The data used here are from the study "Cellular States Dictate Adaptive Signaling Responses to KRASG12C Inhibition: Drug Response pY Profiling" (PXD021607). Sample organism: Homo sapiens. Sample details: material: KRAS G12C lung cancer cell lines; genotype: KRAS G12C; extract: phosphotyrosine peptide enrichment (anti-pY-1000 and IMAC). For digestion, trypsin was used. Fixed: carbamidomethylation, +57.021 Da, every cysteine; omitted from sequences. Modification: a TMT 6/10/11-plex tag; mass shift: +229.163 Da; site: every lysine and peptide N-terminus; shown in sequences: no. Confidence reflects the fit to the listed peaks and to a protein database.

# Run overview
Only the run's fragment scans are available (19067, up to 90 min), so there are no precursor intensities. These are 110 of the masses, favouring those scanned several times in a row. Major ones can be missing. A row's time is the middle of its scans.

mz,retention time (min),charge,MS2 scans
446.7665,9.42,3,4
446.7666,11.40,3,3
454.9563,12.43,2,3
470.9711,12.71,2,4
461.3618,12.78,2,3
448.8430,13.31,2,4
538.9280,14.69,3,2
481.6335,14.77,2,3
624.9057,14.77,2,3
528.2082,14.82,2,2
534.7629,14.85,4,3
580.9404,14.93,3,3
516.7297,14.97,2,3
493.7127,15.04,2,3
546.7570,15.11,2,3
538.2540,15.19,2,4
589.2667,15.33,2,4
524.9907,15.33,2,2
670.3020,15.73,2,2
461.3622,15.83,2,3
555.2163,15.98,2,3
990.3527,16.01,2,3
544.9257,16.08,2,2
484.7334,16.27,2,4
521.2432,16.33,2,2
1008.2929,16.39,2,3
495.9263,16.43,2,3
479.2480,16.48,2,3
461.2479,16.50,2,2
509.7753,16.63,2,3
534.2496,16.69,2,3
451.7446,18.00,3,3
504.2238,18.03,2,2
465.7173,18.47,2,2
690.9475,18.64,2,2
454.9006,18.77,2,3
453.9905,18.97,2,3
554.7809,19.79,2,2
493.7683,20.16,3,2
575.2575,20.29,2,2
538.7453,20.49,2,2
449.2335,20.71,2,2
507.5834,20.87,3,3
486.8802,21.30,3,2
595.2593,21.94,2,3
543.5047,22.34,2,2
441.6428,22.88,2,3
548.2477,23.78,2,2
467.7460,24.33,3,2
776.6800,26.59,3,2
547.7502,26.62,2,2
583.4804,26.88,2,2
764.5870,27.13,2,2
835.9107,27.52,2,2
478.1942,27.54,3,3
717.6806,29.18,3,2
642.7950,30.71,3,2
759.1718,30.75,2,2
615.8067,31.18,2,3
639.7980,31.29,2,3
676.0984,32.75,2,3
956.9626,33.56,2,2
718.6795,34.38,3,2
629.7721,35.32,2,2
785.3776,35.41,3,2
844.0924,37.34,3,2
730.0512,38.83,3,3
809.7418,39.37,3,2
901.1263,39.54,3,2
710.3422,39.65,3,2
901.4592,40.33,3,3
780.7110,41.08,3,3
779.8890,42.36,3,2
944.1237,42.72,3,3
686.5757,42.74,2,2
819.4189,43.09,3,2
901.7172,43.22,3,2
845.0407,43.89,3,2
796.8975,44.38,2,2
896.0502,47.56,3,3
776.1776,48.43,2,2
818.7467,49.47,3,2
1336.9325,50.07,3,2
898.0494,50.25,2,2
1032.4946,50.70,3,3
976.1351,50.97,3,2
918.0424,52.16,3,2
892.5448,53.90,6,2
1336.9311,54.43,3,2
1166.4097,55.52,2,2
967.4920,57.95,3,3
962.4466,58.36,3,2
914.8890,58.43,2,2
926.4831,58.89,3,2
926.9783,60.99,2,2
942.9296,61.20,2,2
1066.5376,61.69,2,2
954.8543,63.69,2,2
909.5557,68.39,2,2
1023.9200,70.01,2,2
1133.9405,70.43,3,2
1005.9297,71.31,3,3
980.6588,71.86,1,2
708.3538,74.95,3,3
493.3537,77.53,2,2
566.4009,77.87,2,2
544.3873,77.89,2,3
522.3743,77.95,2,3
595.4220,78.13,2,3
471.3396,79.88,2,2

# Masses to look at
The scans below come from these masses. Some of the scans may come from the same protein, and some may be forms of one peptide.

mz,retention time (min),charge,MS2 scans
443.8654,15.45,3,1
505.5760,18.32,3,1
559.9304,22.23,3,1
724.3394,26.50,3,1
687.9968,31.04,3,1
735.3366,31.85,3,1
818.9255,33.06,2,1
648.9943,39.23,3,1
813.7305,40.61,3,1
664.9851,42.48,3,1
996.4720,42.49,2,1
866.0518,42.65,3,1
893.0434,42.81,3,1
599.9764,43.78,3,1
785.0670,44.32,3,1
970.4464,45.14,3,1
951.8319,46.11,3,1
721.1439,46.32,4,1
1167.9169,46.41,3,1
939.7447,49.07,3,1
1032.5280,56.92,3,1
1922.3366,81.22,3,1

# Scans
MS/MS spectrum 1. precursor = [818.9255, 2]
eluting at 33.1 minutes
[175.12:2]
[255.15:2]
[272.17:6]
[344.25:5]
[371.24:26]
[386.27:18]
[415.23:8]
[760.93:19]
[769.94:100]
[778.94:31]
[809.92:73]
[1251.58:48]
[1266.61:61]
First choice: RPGPGTLY(ph)DVPR (confidence 90%)
From: Breast cancer anti-estrogen resistance protein 1 (BCAR1, P56945)
Explained peaks:
* 175.12 = y1
* 255.15 = y2-NH3
* 272.17 = y2
* 371.24 = y3
* 386.27 = b1
* 769.94 = precursor-H3PO4(2+)
* 809.92 = precursor-H2O(2+)
* 1251.58 = y11
* 1266.61 = b9

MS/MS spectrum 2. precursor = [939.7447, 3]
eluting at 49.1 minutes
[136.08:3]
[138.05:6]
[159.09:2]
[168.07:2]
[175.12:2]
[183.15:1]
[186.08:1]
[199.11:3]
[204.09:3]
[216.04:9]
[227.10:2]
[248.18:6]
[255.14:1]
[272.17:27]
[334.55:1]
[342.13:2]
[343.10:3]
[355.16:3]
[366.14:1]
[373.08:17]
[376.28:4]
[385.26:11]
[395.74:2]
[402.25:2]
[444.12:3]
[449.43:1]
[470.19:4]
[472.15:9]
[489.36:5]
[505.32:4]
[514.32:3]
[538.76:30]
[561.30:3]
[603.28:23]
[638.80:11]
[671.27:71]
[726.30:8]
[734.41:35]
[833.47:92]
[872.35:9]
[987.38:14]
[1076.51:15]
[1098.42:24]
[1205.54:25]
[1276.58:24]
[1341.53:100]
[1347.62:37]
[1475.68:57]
First choice: VGQGYVY(ph)EAAQPEQDEY(ph)DIPR isolated at M+1 (confidence 99%)
From: Breast cancer anti-estrogen resistance protein 1 (BCAR1, P56945)
Explained peaks:
* 136.08 = Imm-Y
* 175.12 = y1
* 199.11 = PE-CO internal
* 216.04 = Imm-Y(ph)
* 227.10 = PE internal
* 255.14 = y2-NH3
* 272.17 = y2
* 343.10 = VY(ph) internal
* 355.16 = QPE internal
* 373.08 = Y(ph)E internal
* 385.26 = y3
* 444.12 = Y(ph)EA internal
* 470.19 = PEQD internal
* 472.15 = VY(ph)E internal
* 514.32 = b3
* 671.27 = y10(2+)
* 734.41 = b5
* 833.47 = b6
* 872.35 = y6
* 987.38 = y7
* 1076.51 = b7
* 1098.42 = y8-NH3
* 1205.54 = b8
* 1276.58 = b9
* 1341.53 = y10
* 1347.62 = b10
* 1475.68 = b11

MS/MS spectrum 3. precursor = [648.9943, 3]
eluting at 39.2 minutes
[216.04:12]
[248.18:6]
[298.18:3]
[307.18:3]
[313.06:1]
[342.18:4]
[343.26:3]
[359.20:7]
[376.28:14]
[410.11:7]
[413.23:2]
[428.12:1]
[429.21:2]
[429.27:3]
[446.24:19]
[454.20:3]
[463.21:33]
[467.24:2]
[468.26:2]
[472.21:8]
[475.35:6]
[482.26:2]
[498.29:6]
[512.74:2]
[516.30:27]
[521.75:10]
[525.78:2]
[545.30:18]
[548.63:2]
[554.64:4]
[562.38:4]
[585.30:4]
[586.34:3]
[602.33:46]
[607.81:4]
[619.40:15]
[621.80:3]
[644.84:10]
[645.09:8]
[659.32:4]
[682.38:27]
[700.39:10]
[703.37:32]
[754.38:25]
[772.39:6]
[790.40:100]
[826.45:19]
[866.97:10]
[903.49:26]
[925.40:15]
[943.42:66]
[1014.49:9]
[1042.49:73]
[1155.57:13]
First choice: AQSPSY(ph)VISTGVSPSR (confidence 99%)
From: Plakophilin-4 (PKP4, Q99569)
Explained peaks:
* 216.04 = Imm-Y(ph)
* 342.18 = y3-NH3
* 359.20 = y3
* 410.11 = PSY(ph)-H2O internal
* 428.12 = PSY(ph) internal
* 429.21 = y4-NH3
* 429.27 = b2
* 446.24 = y4
* 516.30 = b3
* 545.30 = y5
* 585.30 = y6-NH3
* 602.33 = y6
* 682.38 = b5-H2O
* 700.39 = b5
* 703.37 = y7
* 772.39 = y8-H2O
* 790.40 = y8
* 903.49 = y9
* 925.40 = b6-H2O
* 943.42 = b6
* 1014.49 = a7
* 1042.49 = b7
* 1155.57 = b8

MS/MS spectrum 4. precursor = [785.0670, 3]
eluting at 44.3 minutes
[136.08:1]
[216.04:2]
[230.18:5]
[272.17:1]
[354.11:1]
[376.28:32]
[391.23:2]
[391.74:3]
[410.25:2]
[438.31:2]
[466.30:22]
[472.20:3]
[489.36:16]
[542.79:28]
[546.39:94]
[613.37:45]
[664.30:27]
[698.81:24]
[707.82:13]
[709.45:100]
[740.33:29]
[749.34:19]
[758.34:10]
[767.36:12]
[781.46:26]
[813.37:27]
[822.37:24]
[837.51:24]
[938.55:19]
First choice: VHFPASTDY(ph)STQYGLK isolated at M+1 (confidence 95%)
From: Plakophilin-4 (PKP4, Q99569)
Explained peaks:
* 136.08 = Imm-Y
* 216.04 = Imm-Y(ph)
* 376.28 = y1
* 391.23 = b5(2+)
* 391.74 = b5(2+) 13C
* 438.31 = a2
* 466.30 = b2
* 489.36 = y2
* 542.79 = b8(2+)
* 546.39 = y3
* 613.37 = b3
* 664.30 = b9(2+)
* 698.81 = b10-H2O(2+)
* 707.82 = b10(2+)
* 709.45 = y4
* 749.34 = b11-H2O(2+)
* 758.34 = b11(2+)
* 781.46 = b5
* 813.37 = b12-H2O(2+)
* 822.37 = b12(2+)
* 837.51 = y5
* 938.55 = y6

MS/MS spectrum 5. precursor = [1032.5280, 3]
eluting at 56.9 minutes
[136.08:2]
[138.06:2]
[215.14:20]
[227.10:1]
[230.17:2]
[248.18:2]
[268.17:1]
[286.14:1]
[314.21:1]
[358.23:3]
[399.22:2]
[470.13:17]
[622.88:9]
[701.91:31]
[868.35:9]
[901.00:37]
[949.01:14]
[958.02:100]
First choice: GAPPSTFKGTPTAENPEY(ph)LGLDVPV (confidence 90%)
From: Receptor tyrosine-protein kinase erbB-2 (ERBB2, P04626)
Explained peaks:
* 136.08 = Imm-Y
* 215.14 = y2
* 227.10 = PE internal
* 230.17 = tag ion
* 286.14 = PST internal
* 314.21 = y3
* 358.23 = b2
* 399.22 = LGLD internal
* 470.13 = PEY(ph) internal
* 622.88 = b8(2+)
* 701.91 = b10(2+)
* 901.00 = b14(2+)
* 949.01 = b15-H2O(2+)
* 958.02 = b15(2+)

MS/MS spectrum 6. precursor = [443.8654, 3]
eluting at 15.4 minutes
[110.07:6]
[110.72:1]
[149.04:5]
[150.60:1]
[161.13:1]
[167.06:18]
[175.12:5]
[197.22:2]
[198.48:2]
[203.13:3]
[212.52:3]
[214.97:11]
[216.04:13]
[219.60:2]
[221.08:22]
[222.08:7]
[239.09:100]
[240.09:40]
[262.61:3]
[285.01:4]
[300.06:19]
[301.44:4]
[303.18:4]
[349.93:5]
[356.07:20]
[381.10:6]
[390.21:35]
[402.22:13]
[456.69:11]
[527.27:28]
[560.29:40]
First choice: GDSAY(ph)HSQR (confidence 98%)
From: Receptor tyrosine-protein kinase erbB-3 (ERBB3, P21860)
Explained peaks:
* 110.07 = Imm-H
* 175.12 = y1
* 216.04 = Imm-Y(ph)
* 303.18 = y2
* 390.21 = y3
* 402.22 = b2
* 527.27 = y4
* 560.29 = b4

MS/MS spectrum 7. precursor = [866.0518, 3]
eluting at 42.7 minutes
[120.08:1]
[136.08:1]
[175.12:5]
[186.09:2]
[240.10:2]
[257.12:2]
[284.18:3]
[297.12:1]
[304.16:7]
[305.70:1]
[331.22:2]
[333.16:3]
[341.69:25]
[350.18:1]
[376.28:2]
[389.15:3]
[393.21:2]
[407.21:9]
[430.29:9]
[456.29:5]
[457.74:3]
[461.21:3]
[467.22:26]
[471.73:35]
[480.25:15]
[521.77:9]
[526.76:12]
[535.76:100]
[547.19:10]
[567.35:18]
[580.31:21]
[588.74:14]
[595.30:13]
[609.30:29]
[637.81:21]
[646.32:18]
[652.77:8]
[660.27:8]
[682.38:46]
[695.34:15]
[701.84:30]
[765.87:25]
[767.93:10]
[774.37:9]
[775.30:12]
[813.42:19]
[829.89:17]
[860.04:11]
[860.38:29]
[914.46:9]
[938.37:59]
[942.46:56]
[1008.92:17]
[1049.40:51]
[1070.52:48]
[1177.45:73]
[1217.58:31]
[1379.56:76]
First choice: TVHDMEQFGQQQY(ph)DIYER (confidence 55%) / TVHDMEQFGQQQYDIY(ph)ER (confidence 45%)
Same sequence; the site is what is uncertain.
From: Plakophilin-4 (PKP4, Q99569)
Explained peaks (first sequence):
* 120.08 = Imm-F
* 136.08 = Imm-Y
* 175.12 = y1
* 186.09 = GQ internal
* 257.12 = QQ internal
* 284.18 = b3(2+)
* 304.16 = y2
* 331.22 = b1
* 333.16 = QFG internal
* 341.69 = b4(2+)
* 389.15 = MEQ internal
* 407.21 = b5(2+)
* 430.29 = b2
* 461.21 = QFGQ internal
* 467.22 = y3
* 471.73 = b6(2+)
* 526.76 = b7-H2O(2+)
* 535.76 = b7(2+)
* 567.35 = b3
* 580.31 = y4
* 588.74 = y8-H2O(2+)
* 609.30 = b8(2+)
* 637.81 = b9(2+)
* 652.77 = y9-H2O(2+)
* 682.38 = b4
* 695.34 = y5
* 701.84 = b10(2+)
* 765.87 = b11(2+)
* 813.42 = b5
* 829.89 = b12(2+)
* 860.04 = precursor-H2O(3+)
* 860.38 = precursor-NH3(3+)
* 914.46 = a6
* 938.37 = y6
* 942.46 = b6
* 1008.92 = b14(2+)
* 1049.40 = y7-NH3
* 1070.52 = b7
* 1177.45 = y8-NH3
* 1217.58 = b8
* 1379.56 = y10

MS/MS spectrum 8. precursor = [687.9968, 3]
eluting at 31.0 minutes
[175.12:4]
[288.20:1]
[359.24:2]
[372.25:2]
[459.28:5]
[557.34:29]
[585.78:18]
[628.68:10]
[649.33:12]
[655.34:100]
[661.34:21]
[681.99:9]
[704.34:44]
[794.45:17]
First choice: AASPY(ph)SQRPAS(ph)PTAIR (confidence 80%) / AASPYS(ph)QRPAS(ph)PTAIR (confidence 10%)
Same sequence; the site is what is uncertain.
From: Plakophilin-4 (PKP4, Q99569)
Explained peaks (first sequence):
* 175.12 = y1
* 288.20 = y2
* 359.24 = y3
* 372.25 = b2
* 459.28 = b3
* 557.34 = y5
* 585.78 = b8(2+)
* 655.34 = precursor-H3PO4(3+)
* 681.99 = precursor-H2O(3+)
* 704.34 = b11-H3PO4(2+)
* 794.45 = y8-H3PO4

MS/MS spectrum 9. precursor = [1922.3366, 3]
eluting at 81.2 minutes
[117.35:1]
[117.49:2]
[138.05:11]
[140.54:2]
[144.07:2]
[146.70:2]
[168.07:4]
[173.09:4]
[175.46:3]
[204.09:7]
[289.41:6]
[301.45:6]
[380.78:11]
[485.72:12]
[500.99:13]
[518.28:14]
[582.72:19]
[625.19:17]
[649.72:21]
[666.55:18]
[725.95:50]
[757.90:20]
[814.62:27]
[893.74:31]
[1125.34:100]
First choice: unidentified

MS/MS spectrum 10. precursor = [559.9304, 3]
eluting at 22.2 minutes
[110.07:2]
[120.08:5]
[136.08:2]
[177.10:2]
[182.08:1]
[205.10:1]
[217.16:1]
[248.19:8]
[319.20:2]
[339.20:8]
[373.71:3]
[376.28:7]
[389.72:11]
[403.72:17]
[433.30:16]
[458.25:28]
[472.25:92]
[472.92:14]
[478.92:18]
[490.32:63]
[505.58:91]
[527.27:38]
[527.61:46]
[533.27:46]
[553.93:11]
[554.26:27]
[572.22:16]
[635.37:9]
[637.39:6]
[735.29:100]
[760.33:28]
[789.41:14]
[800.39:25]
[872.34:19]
First choice: GAYREHPY(ph)GRY (confidence 55%) / GAYREHPYGRY(ph) (confidence 35%)
Same sequence; the site is what is uncertain.
From: KH domain-containing, RNA-binding, signal transduction-associated protein 1 (KHDRBS1, Q07666)
Explained peaks (first sequence):
* 110.07 = Imm-H
* 136.08 = Imm-Y
* 182.08 = y1
* 339.20 = b4(2+)
* 403.72 = b5(2+)
* 472.25 = b6(2+)
* 527.27 = precursor-H3PO4(3+)
* 527.61 = precursor-H3PO4(3+) 13C
* 553.93 = precursor-H2O(3+)
* 554.26 = precursor-NH3(3+)
* 735.29 = y5
* 789.41 = b5-NH3
* 872.34 = y6

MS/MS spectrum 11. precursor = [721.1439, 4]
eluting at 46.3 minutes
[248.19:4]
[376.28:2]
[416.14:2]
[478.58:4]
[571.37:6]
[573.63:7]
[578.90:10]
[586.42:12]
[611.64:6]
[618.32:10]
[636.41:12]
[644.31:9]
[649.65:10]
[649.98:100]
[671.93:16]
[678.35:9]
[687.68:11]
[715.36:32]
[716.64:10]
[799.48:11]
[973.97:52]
First choice: LLDIDETEY(ph)HADGGKVPIK isolated at M+1 (confidence 75%) / LLDIDET(ph)EYHADGGKVPIK isolated at M+1 (confidence 15%)
Same sequence; the site is what is uncertain.
From: Receptor tyrosine-protein kinase erbB-2 (ERBB2, P04626)
Explained peaks (first sequence):
* 376.28 = y1
* 571.37 = b3
* 578.90 = y7(2+)
* 586.42 = y3
* 636.41 = y8(2+)
* 671.93 = y9(2+)
* 716.64 = precursor-NH3(4+)
* 799.48 = b5

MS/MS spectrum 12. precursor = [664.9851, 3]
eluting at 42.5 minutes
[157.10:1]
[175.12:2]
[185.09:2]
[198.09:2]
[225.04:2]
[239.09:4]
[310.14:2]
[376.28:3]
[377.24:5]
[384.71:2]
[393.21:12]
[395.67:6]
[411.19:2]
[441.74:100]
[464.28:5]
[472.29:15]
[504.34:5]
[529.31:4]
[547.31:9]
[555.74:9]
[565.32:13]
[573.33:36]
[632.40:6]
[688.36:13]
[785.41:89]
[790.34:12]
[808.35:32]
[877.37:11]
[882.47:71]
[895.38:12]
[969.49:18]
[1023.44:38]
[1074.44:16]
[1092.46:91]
First choice: FSTY(ph)SQSPPDTPSLR isolated at M+1 (confidence 99%)
From: Rho family-interacting cell polarization regulator 1 (RIPOR1, Q6ZS17)
Explained peaks:
* 157.10 = SP-CO internal
* 175.12 = y1
* 185.09 = SP internal
* 310.14 = PPD internal
* 393.21 = y7(2+)
* 411.19 = PPDT internal
* 441.74 = y8(2+)
* 472.29 = y4
* 547.31 = b3-H2O
* 565.32 = b3
* 573.33 = y5
* 688.36 = y6
* 785.41 = y7
* 790.34 = b4-H2O
* 808.35 = b4
* 877.37 = b5-H2O
* 882.47 = y8
* 895.38 = b5
* 969.49 = y9
* 1023.44 = b6
* 1092.46 = b7-H2O

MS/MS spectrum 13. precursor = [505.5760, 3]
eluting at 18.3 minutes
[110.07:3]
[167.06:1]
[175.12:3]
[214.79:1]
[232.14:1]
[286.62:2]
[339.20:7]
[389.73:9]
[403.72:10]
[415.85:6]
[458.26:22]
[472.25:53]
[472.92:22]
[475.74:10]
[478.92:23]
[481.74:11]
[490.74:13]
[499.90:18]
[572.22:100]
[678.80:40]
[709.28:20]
First choice: GAYREHPY(ph)GR (confidence 99%)
From: KH domain-containing, RNA-binding, signal transduction-associated protein 1 (KHDRBS1, Q07666)
Explained peaks:
* 110.07 = Imm-H
* 175.12 = y1
* 232.14 = y2
* 286.62 = y4(2+)
* 339.20 = b4(2+)
* 403.72 = b5(2+)
* 472.25 = b6(2+)
* 472.92 = precursor-H3PO4(3+)
* 499.90 = precursor-NH3(3+)
* 572.22 = y4
* 709.28 = y5

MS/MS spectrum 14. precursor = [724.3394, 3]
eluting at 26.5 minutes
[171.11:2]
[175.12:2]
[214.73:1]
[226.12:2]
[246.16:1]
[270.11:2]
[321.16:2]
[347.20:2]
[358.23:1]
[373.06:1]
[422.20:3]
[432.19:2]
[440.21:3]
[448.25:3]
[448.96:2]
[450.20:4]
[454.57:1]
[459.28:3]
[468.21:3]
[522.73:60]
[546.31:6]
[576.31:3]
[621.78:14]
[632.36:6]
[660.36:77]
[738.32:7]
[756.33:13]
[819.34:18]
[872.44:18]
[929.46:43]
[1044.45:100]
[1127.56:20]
First choice: QTSNPN(deam)GPTPQY(ph)QTTAR (confidence 90%)
From: Plakophilin-4 (PKP4, Q99569)
Explained peaks:
* 175.12 = y1
* 226.12 = PQ internal
* 246.16 = y2
* 270.11 = PN(deam)G internal
* 347.20 = y3
* 358.23 = b1
* 448.25 = y4
* 459.28 = b2
* 468.21 = PN(deam)GPT internal
* 522.73 = y8(2+)
* 546.31 = b3
* 576.31 = y5
* 621.78 = y10(2+)
* 632.36 = a4
* 660.36 = b4
* 756.33 = y13(2+)
* 819.34 = y6
* 872.44 = b6
* 929.46 = b7
* 1044.45 = y8
* 1127.56 = b9

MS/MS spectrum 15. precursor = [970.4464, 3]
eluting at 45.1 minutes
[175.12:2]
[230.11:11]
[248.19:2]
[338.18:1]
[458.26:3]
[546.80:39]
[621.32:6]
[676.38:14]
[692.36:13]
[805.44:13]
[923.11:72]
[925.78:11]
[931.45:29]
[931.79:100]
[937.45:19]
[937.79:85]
First choice: NNYALNT(ph)TATY(ph)AEPYRPIQYR isolated at M+1 (confidence 25%) / NNYALNTTAT(ph)Y(ph)AEPYRPIQYR isolated at M+1 (confidence 20%) / NNYALNTT(ph)ATY(ph)AEPYRPIQYR isolated at M+1 (confidence 20%) / NNYALN(deam)T(ph)T(ph)ATYAEPYRPIQYR (confidence 5%)
From: Plakophilin-4 (PKP4, Q99569), if the peptide is right
Explained peaks (first sequence):
* 175.12 = y1
* 338.18 = y2
* 458.26 = b2
* 546.80 = y8(2+)
* 621.32 = b3
* 676.38 = y5
* 692.36 = b4
* 805.44 = b5
* 937.45 = precursor-H3PO4(3+)
* 937.79 = precursor-H3PO4(3+) 13C

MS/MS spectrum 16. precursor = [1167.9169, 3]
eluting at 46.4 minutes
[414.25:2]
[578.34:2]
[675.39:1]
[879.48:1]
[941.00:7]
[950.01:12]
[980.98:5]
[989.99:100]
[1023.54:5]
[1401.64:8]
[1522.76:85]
First choice: TSLGSGFGSPSVTDPRPLNPSAYSS(ph)TTLPAAR isolated at M+1 (confidence 10%) / TSLGSGFGSPSVTDPRPLNPSAYS(ph)STTLPAAR isolated at M+1 (confidence 10%) / TSLGSGFGSPSVTDPRPLNPSAYSST(ph)TLPAAR isolated at M+1 (confidence 10%) / TSLGSGFGSPSVTDPRPLNPSAY(ph)SSTTLPAAR isolated at M+1 (confidence 10%)
Same sequence; the site is what is uncertain.
From: Plakophilin-4 (PKP4, Q99569), if the peptide is right
Explained peaks (first sequence):
* 414.25 = y4
* 578.34 = PRPLN internal
* 675.39 = b5
* 879.48 = b7
* 941.00 = y18-H3PO4(2+)
* 980.98 = y18-H2O(2+)
* 989.99 = y18(2+)
* 1023.54 = b9
* 1401.64 = y13
* 1522.76 = b14

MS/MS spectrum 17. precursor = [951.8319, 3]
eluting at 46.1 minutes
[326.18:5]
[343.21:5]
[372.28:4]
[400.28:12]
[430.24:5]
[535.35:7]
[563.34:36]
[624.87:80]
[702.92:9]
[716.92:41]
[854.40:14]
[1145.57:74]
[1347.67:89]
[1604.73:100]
First choice: GLYPGSSKPSPIY(ph)ISSYSSPAR isolated at M+1 (confidence 90%)
From: Plakophilin-4 (PKP4, Q99569)
Explained peaks:
* 326.18 = y3-NH3
* 343.21 = y3
* 372.28 = a2
* 400.28 = b2
* 430.24 = y4
* 535.35 = a3
* 563.34 = b3
* 624.87 = b8(2+)
* 716.92 = b10(2+)
* 854.40 = y8
* 1145.57 = y19(2+)
* 1604.73 = y14

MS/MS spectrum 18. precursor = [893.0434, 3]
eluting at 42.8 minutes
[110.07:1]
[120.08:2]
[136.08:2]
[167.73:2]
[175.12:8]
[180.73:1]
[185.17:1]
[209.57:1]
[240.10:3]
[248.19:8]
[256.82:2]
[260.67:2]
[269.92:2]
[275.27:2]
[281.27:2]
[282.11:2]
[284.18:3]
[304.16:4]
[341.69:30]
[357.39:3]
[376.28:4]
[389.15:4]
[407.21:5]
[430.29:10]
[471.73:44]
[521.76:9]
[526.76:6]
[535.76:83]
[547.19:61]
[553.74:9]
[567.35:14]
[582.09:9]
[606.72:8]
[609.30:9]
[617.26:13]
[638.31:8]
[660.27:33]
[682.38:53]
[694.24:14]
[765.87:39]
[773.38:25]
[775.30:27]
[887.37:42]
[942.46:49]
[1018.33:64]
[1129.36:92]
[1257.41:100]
First choice: TVHDMEQFGQQQY(ph)DIY(ph)ER isolated at M+1 (confidence 99%)
From: Plakophilin-4 (PKP4, Q99569)
Explained peaks:
* 110.07 = Imm-H
* 120.08 = Imm-F
* 136.08 = Imm-Y
* 175.12 = y1
* 284.18 = b3(2+)
* 304.16 = y2
* 341.69 = b4(2+)
* 389.15 = MEQ internal
* 407.21 = b5(2+)
* 430.29 = b2
* 471.73 = b6(2+)
* 526.76 = b7-H2O(2+)
* 535.76 = b7(2+)
* 547.19 = y3
* 567.35 = b3
* 609.30 = b8(2+)
* 660.27 = y4
* 682.38 = b4
* 765.87 = b11(2+)
* 775.30 = y5
* 942.46 = b6
* 1018.33 = y6
* 1129.36 = y7-NH3
* 1257.41 = y8-NH3

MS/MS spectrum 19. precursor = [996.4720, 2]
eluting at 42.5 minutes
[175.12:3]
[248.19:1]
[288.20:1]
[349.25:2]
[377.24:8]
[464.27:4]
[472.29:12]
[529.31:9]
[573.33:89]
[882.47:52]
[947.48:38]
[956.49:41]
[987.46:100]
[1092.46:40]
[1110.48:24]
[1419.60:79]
First choice: FSTY(ph)SQSPPDTPSLR (confidence 95%)
From: Rho family-interacting cell polarization regulator 1 (RIPOR1, Q6ZS17)
Explained peaks:
* 175.12 = y1
* 288.20 = y2
* 464.27 = b2
* 472.29 = y4
* 573.33 = y5
* 882.47 = y8
* 947.48 = precursor-H3PO4(2+)
* 987.46 = precursor-H2O(2+)
* 1092.46 = b7-H2O
* 1110.48 = b7
* 1419.60 = b10

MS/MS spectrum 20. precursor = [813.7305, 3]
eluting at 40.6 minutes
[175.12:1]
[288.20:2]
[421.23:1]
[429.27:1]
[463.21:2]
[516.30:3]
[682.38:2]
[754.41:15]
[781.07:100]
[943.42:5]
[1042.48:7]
First choice: AQSPSY(ph)VISTGVS(ph)PSRGSLR isolated at M+1 (confidence 50%) / AQSPSY(ph)VISTGVSPS(ph)RGSLR isolated at M+1 (confidence 10%) / AQSPSY(ph)VISTGVSPSRGS(ph)LR isolated at M+1 (confidence 10%) / AQSPS(ph)YVISTGVS(ph)PSRGSLR isolated at M+1 (confidence 5%)
Same sequence; the site is what is uncertain.
From: Plakophilin-4 (PKP4, Q99569), if the peptide is right
Explained peaks (first sequence):
* 175.12 = y1
* 288.20 = y2
* 421.23 = y8-H3PO4(2+)
* 429.27 = b2
* 516.30 = b3
* 682.38 = b5-H2O
* 943.42 = b6
* 1042.48 = b7

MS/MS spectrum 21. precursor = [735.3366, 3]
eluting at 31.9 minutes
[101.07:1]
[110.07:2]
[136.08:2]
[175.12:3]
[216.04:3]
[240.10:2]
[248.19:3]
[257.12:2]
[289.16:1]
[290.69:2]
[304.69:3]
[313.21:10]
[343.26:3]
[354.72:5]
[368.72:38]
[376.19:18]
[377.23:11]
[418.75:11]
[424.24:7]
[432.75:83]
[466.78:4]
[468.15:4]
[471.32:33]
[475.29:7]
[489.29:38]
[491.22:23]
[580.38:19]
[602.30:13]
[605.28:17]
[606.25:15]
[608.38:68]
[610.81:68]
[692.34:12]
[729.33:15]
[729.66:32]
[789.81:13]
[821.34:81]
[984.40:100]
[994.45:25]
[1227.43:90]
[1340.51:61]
First choice: LQHQQLY(ph)YSQDDSNR (confidence 98%)
From: Plakophilin-4 (PKP4, Q99569)
Explained peaks:
* 101.07 = Imm-Q
* 110.07 = Imm-H
* 136.08 = Imm-Y
* 175.12 = y1
* 216.04 = Imm-Y(ph)
* 257.12 = QQ internal
* 289.16 = y2
* 304.69 = b3(2+)
* 343.26 = b1
* 368.72 = b4(2+)
* 376.19 = y3
* 424.24 = b5-NH3(2+)
* 432.75 = b5(2+)
* 471.32 = b2
* 489.29 = b6(2+)
* 491.22 = y4
* 580.38 = a3
* 602.30 = b7-NH3(2+)
* 606.25 = y5
* 608.38 = b3
* 610.81 = b7(2+)
* 692.34 = b8(2+)
* 729.33 = precursor-H2O(3+)
* 729.66 = precursor-NH3(3+)
* 789.81 = y12-H2O(2+)
* 821.34 = y7
* 984.40 = y8
* 1227.43 = y9
* 1340.51 = y10

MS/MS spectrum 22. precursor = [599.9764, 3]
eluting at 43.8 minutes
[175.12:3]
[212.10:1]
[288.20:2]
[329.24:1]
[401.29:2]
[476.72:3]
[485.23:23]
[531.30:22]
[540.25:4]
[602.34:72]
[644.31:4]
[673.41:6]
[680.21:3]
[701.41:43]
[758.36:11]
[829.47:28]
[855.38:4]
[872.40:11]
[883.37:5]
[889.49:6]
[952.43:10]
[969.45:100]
First choice: VSDAVQPNNY(ph)LIR (confidence 99%)
From: Plakophilin-4 (PKP4, Q99569)
Explained peaks:
* 175.12 = y1
* 212.10 = PN internal
* 288.20 = y2
* 329.24 = b1
* 401.29 = y3
* 476.72 = y7-NH3(2+)
* 485.23 = y7(2+)
* 531.30 = b3
* 602.34 = b4
* 644.31 = y4
* 673.41 = a5
* 701.41 = b5
* 758.36 = y5
* 829.47 = b6
* 855.38 = y6-NH3
* 872.40 = y6
* 952.43 = y7-NH3
* 969.45 = y7

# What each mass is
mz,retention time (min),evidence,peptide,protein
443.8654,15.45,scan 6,GDSAY(ph)HSQR,ERBB3
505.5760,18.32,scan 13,GAYREHPY(ph)GR,KHDRBS1
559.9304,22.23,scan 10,GAYREHPY(ph)GRY (site uncertain),KHDRBS1
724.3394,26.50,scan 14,QTSNPN(deam)GPTPQY(ph)QTTAR,PKP4
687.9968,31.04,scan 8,AASPY(ph)SQRPAS(ph)PTAIR (site uncertain),PKP4
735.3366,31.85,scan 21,LQHQQLY(ph)YSQDDSNR,PKP4
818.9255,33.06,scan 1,RPGPGTLY(ph)DVPR,BCAR1
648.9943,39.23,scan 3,AQSPSY(ph)VISTGVSPSR,PKP4
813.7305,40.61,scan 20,AQSPSY(ph)VISTGVS(ph)PSRGSLR isolated at M+1 (uncertain),"PKP4, if the peptide is right"
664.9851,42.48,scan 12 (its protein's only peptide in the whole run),FSTY(ph)SQSPPDTPSLR isolated at M+1,RIPOR1 (rests on one peptide)
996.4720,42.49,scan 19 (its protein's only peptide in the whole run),FSTY(ph)SQSPPDTPSLR,RIPOR1 (rests on one peptide)
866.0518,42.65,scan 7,TVHDMEQFGQQQY(ph)DIYER (site uncertain),PKP4
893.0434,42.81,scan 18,TVHDMEQFGQQQY(ph)DIY(ph)ER isolated at M+1,PKP4
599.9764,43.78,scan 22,VSDAVQPNNY(ph)LIR,PKP4
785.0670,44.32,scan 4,VHFPASTDY(ph)STQYGLK isolated at M+1,PKP4
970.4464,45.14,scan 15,NNYALNT(ph)TATY(ph)AEPYRPIQYR isolated at M+1 (only a guess),"PKP4, if the peptide is right"
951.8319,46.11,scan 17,GLYPGSSKPSPIY(ph)ISSYSSPAR isolated at M+1,PKP4
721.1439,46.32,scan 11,LLDIDETEY(ph)HADGGKVPIK isolated at M+1 (site uncertain),ERBB2
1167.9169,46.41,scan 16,TSLGSGFGSPSVTDPRPLNPSAYSS(ph)TTLPAAR isolated at M+1 (only a guess),"PKP4, if the peptide is right"
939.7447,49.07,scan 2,VGQGYVY(ph)EAAQPEQDEY(ph)DIPR isolated at M+1,BCAR1
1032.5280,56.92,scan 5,GAPPSTFKGTPTAENPEY(ph)LGLDVPV,ERBB2
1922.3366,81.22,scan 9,no label,-

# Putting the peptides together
- Scans 1 and 2: 2 peptides of Breast cancer anti-estrogen resistance protein 1 (BCAR1, P56945). These scans cover residues 218-238 and 380-391 of its 870 residues.
- Scans 3, 4, 7, 8, 14, 17, 18, 21 and 22: 8 peptides of Plakophilin-4 (PKP4, Q99569). These scans cover residues 105-117, 219-234, 271-286, 295-311, 357-374, 1082-1103, 1109-1123 and 1148-1163 of its 1192 residues. Scans 15, 16 and 20 may belong here too.
- Scans 5 and 11: 2 peptides of Receptor tyrosine-protein kinase erbB-2 (ERBB2, P04626). These scans cover residues 869-887 and 1231-1255 of its 1255 residues.
- Scans 10 and 13: 2 peptides of KH domain-containing, RNA-binding, signal transduction-associated protein 1 (KHDRBS1, Q07666). These scans cover residues 433-443 of its 443 residues.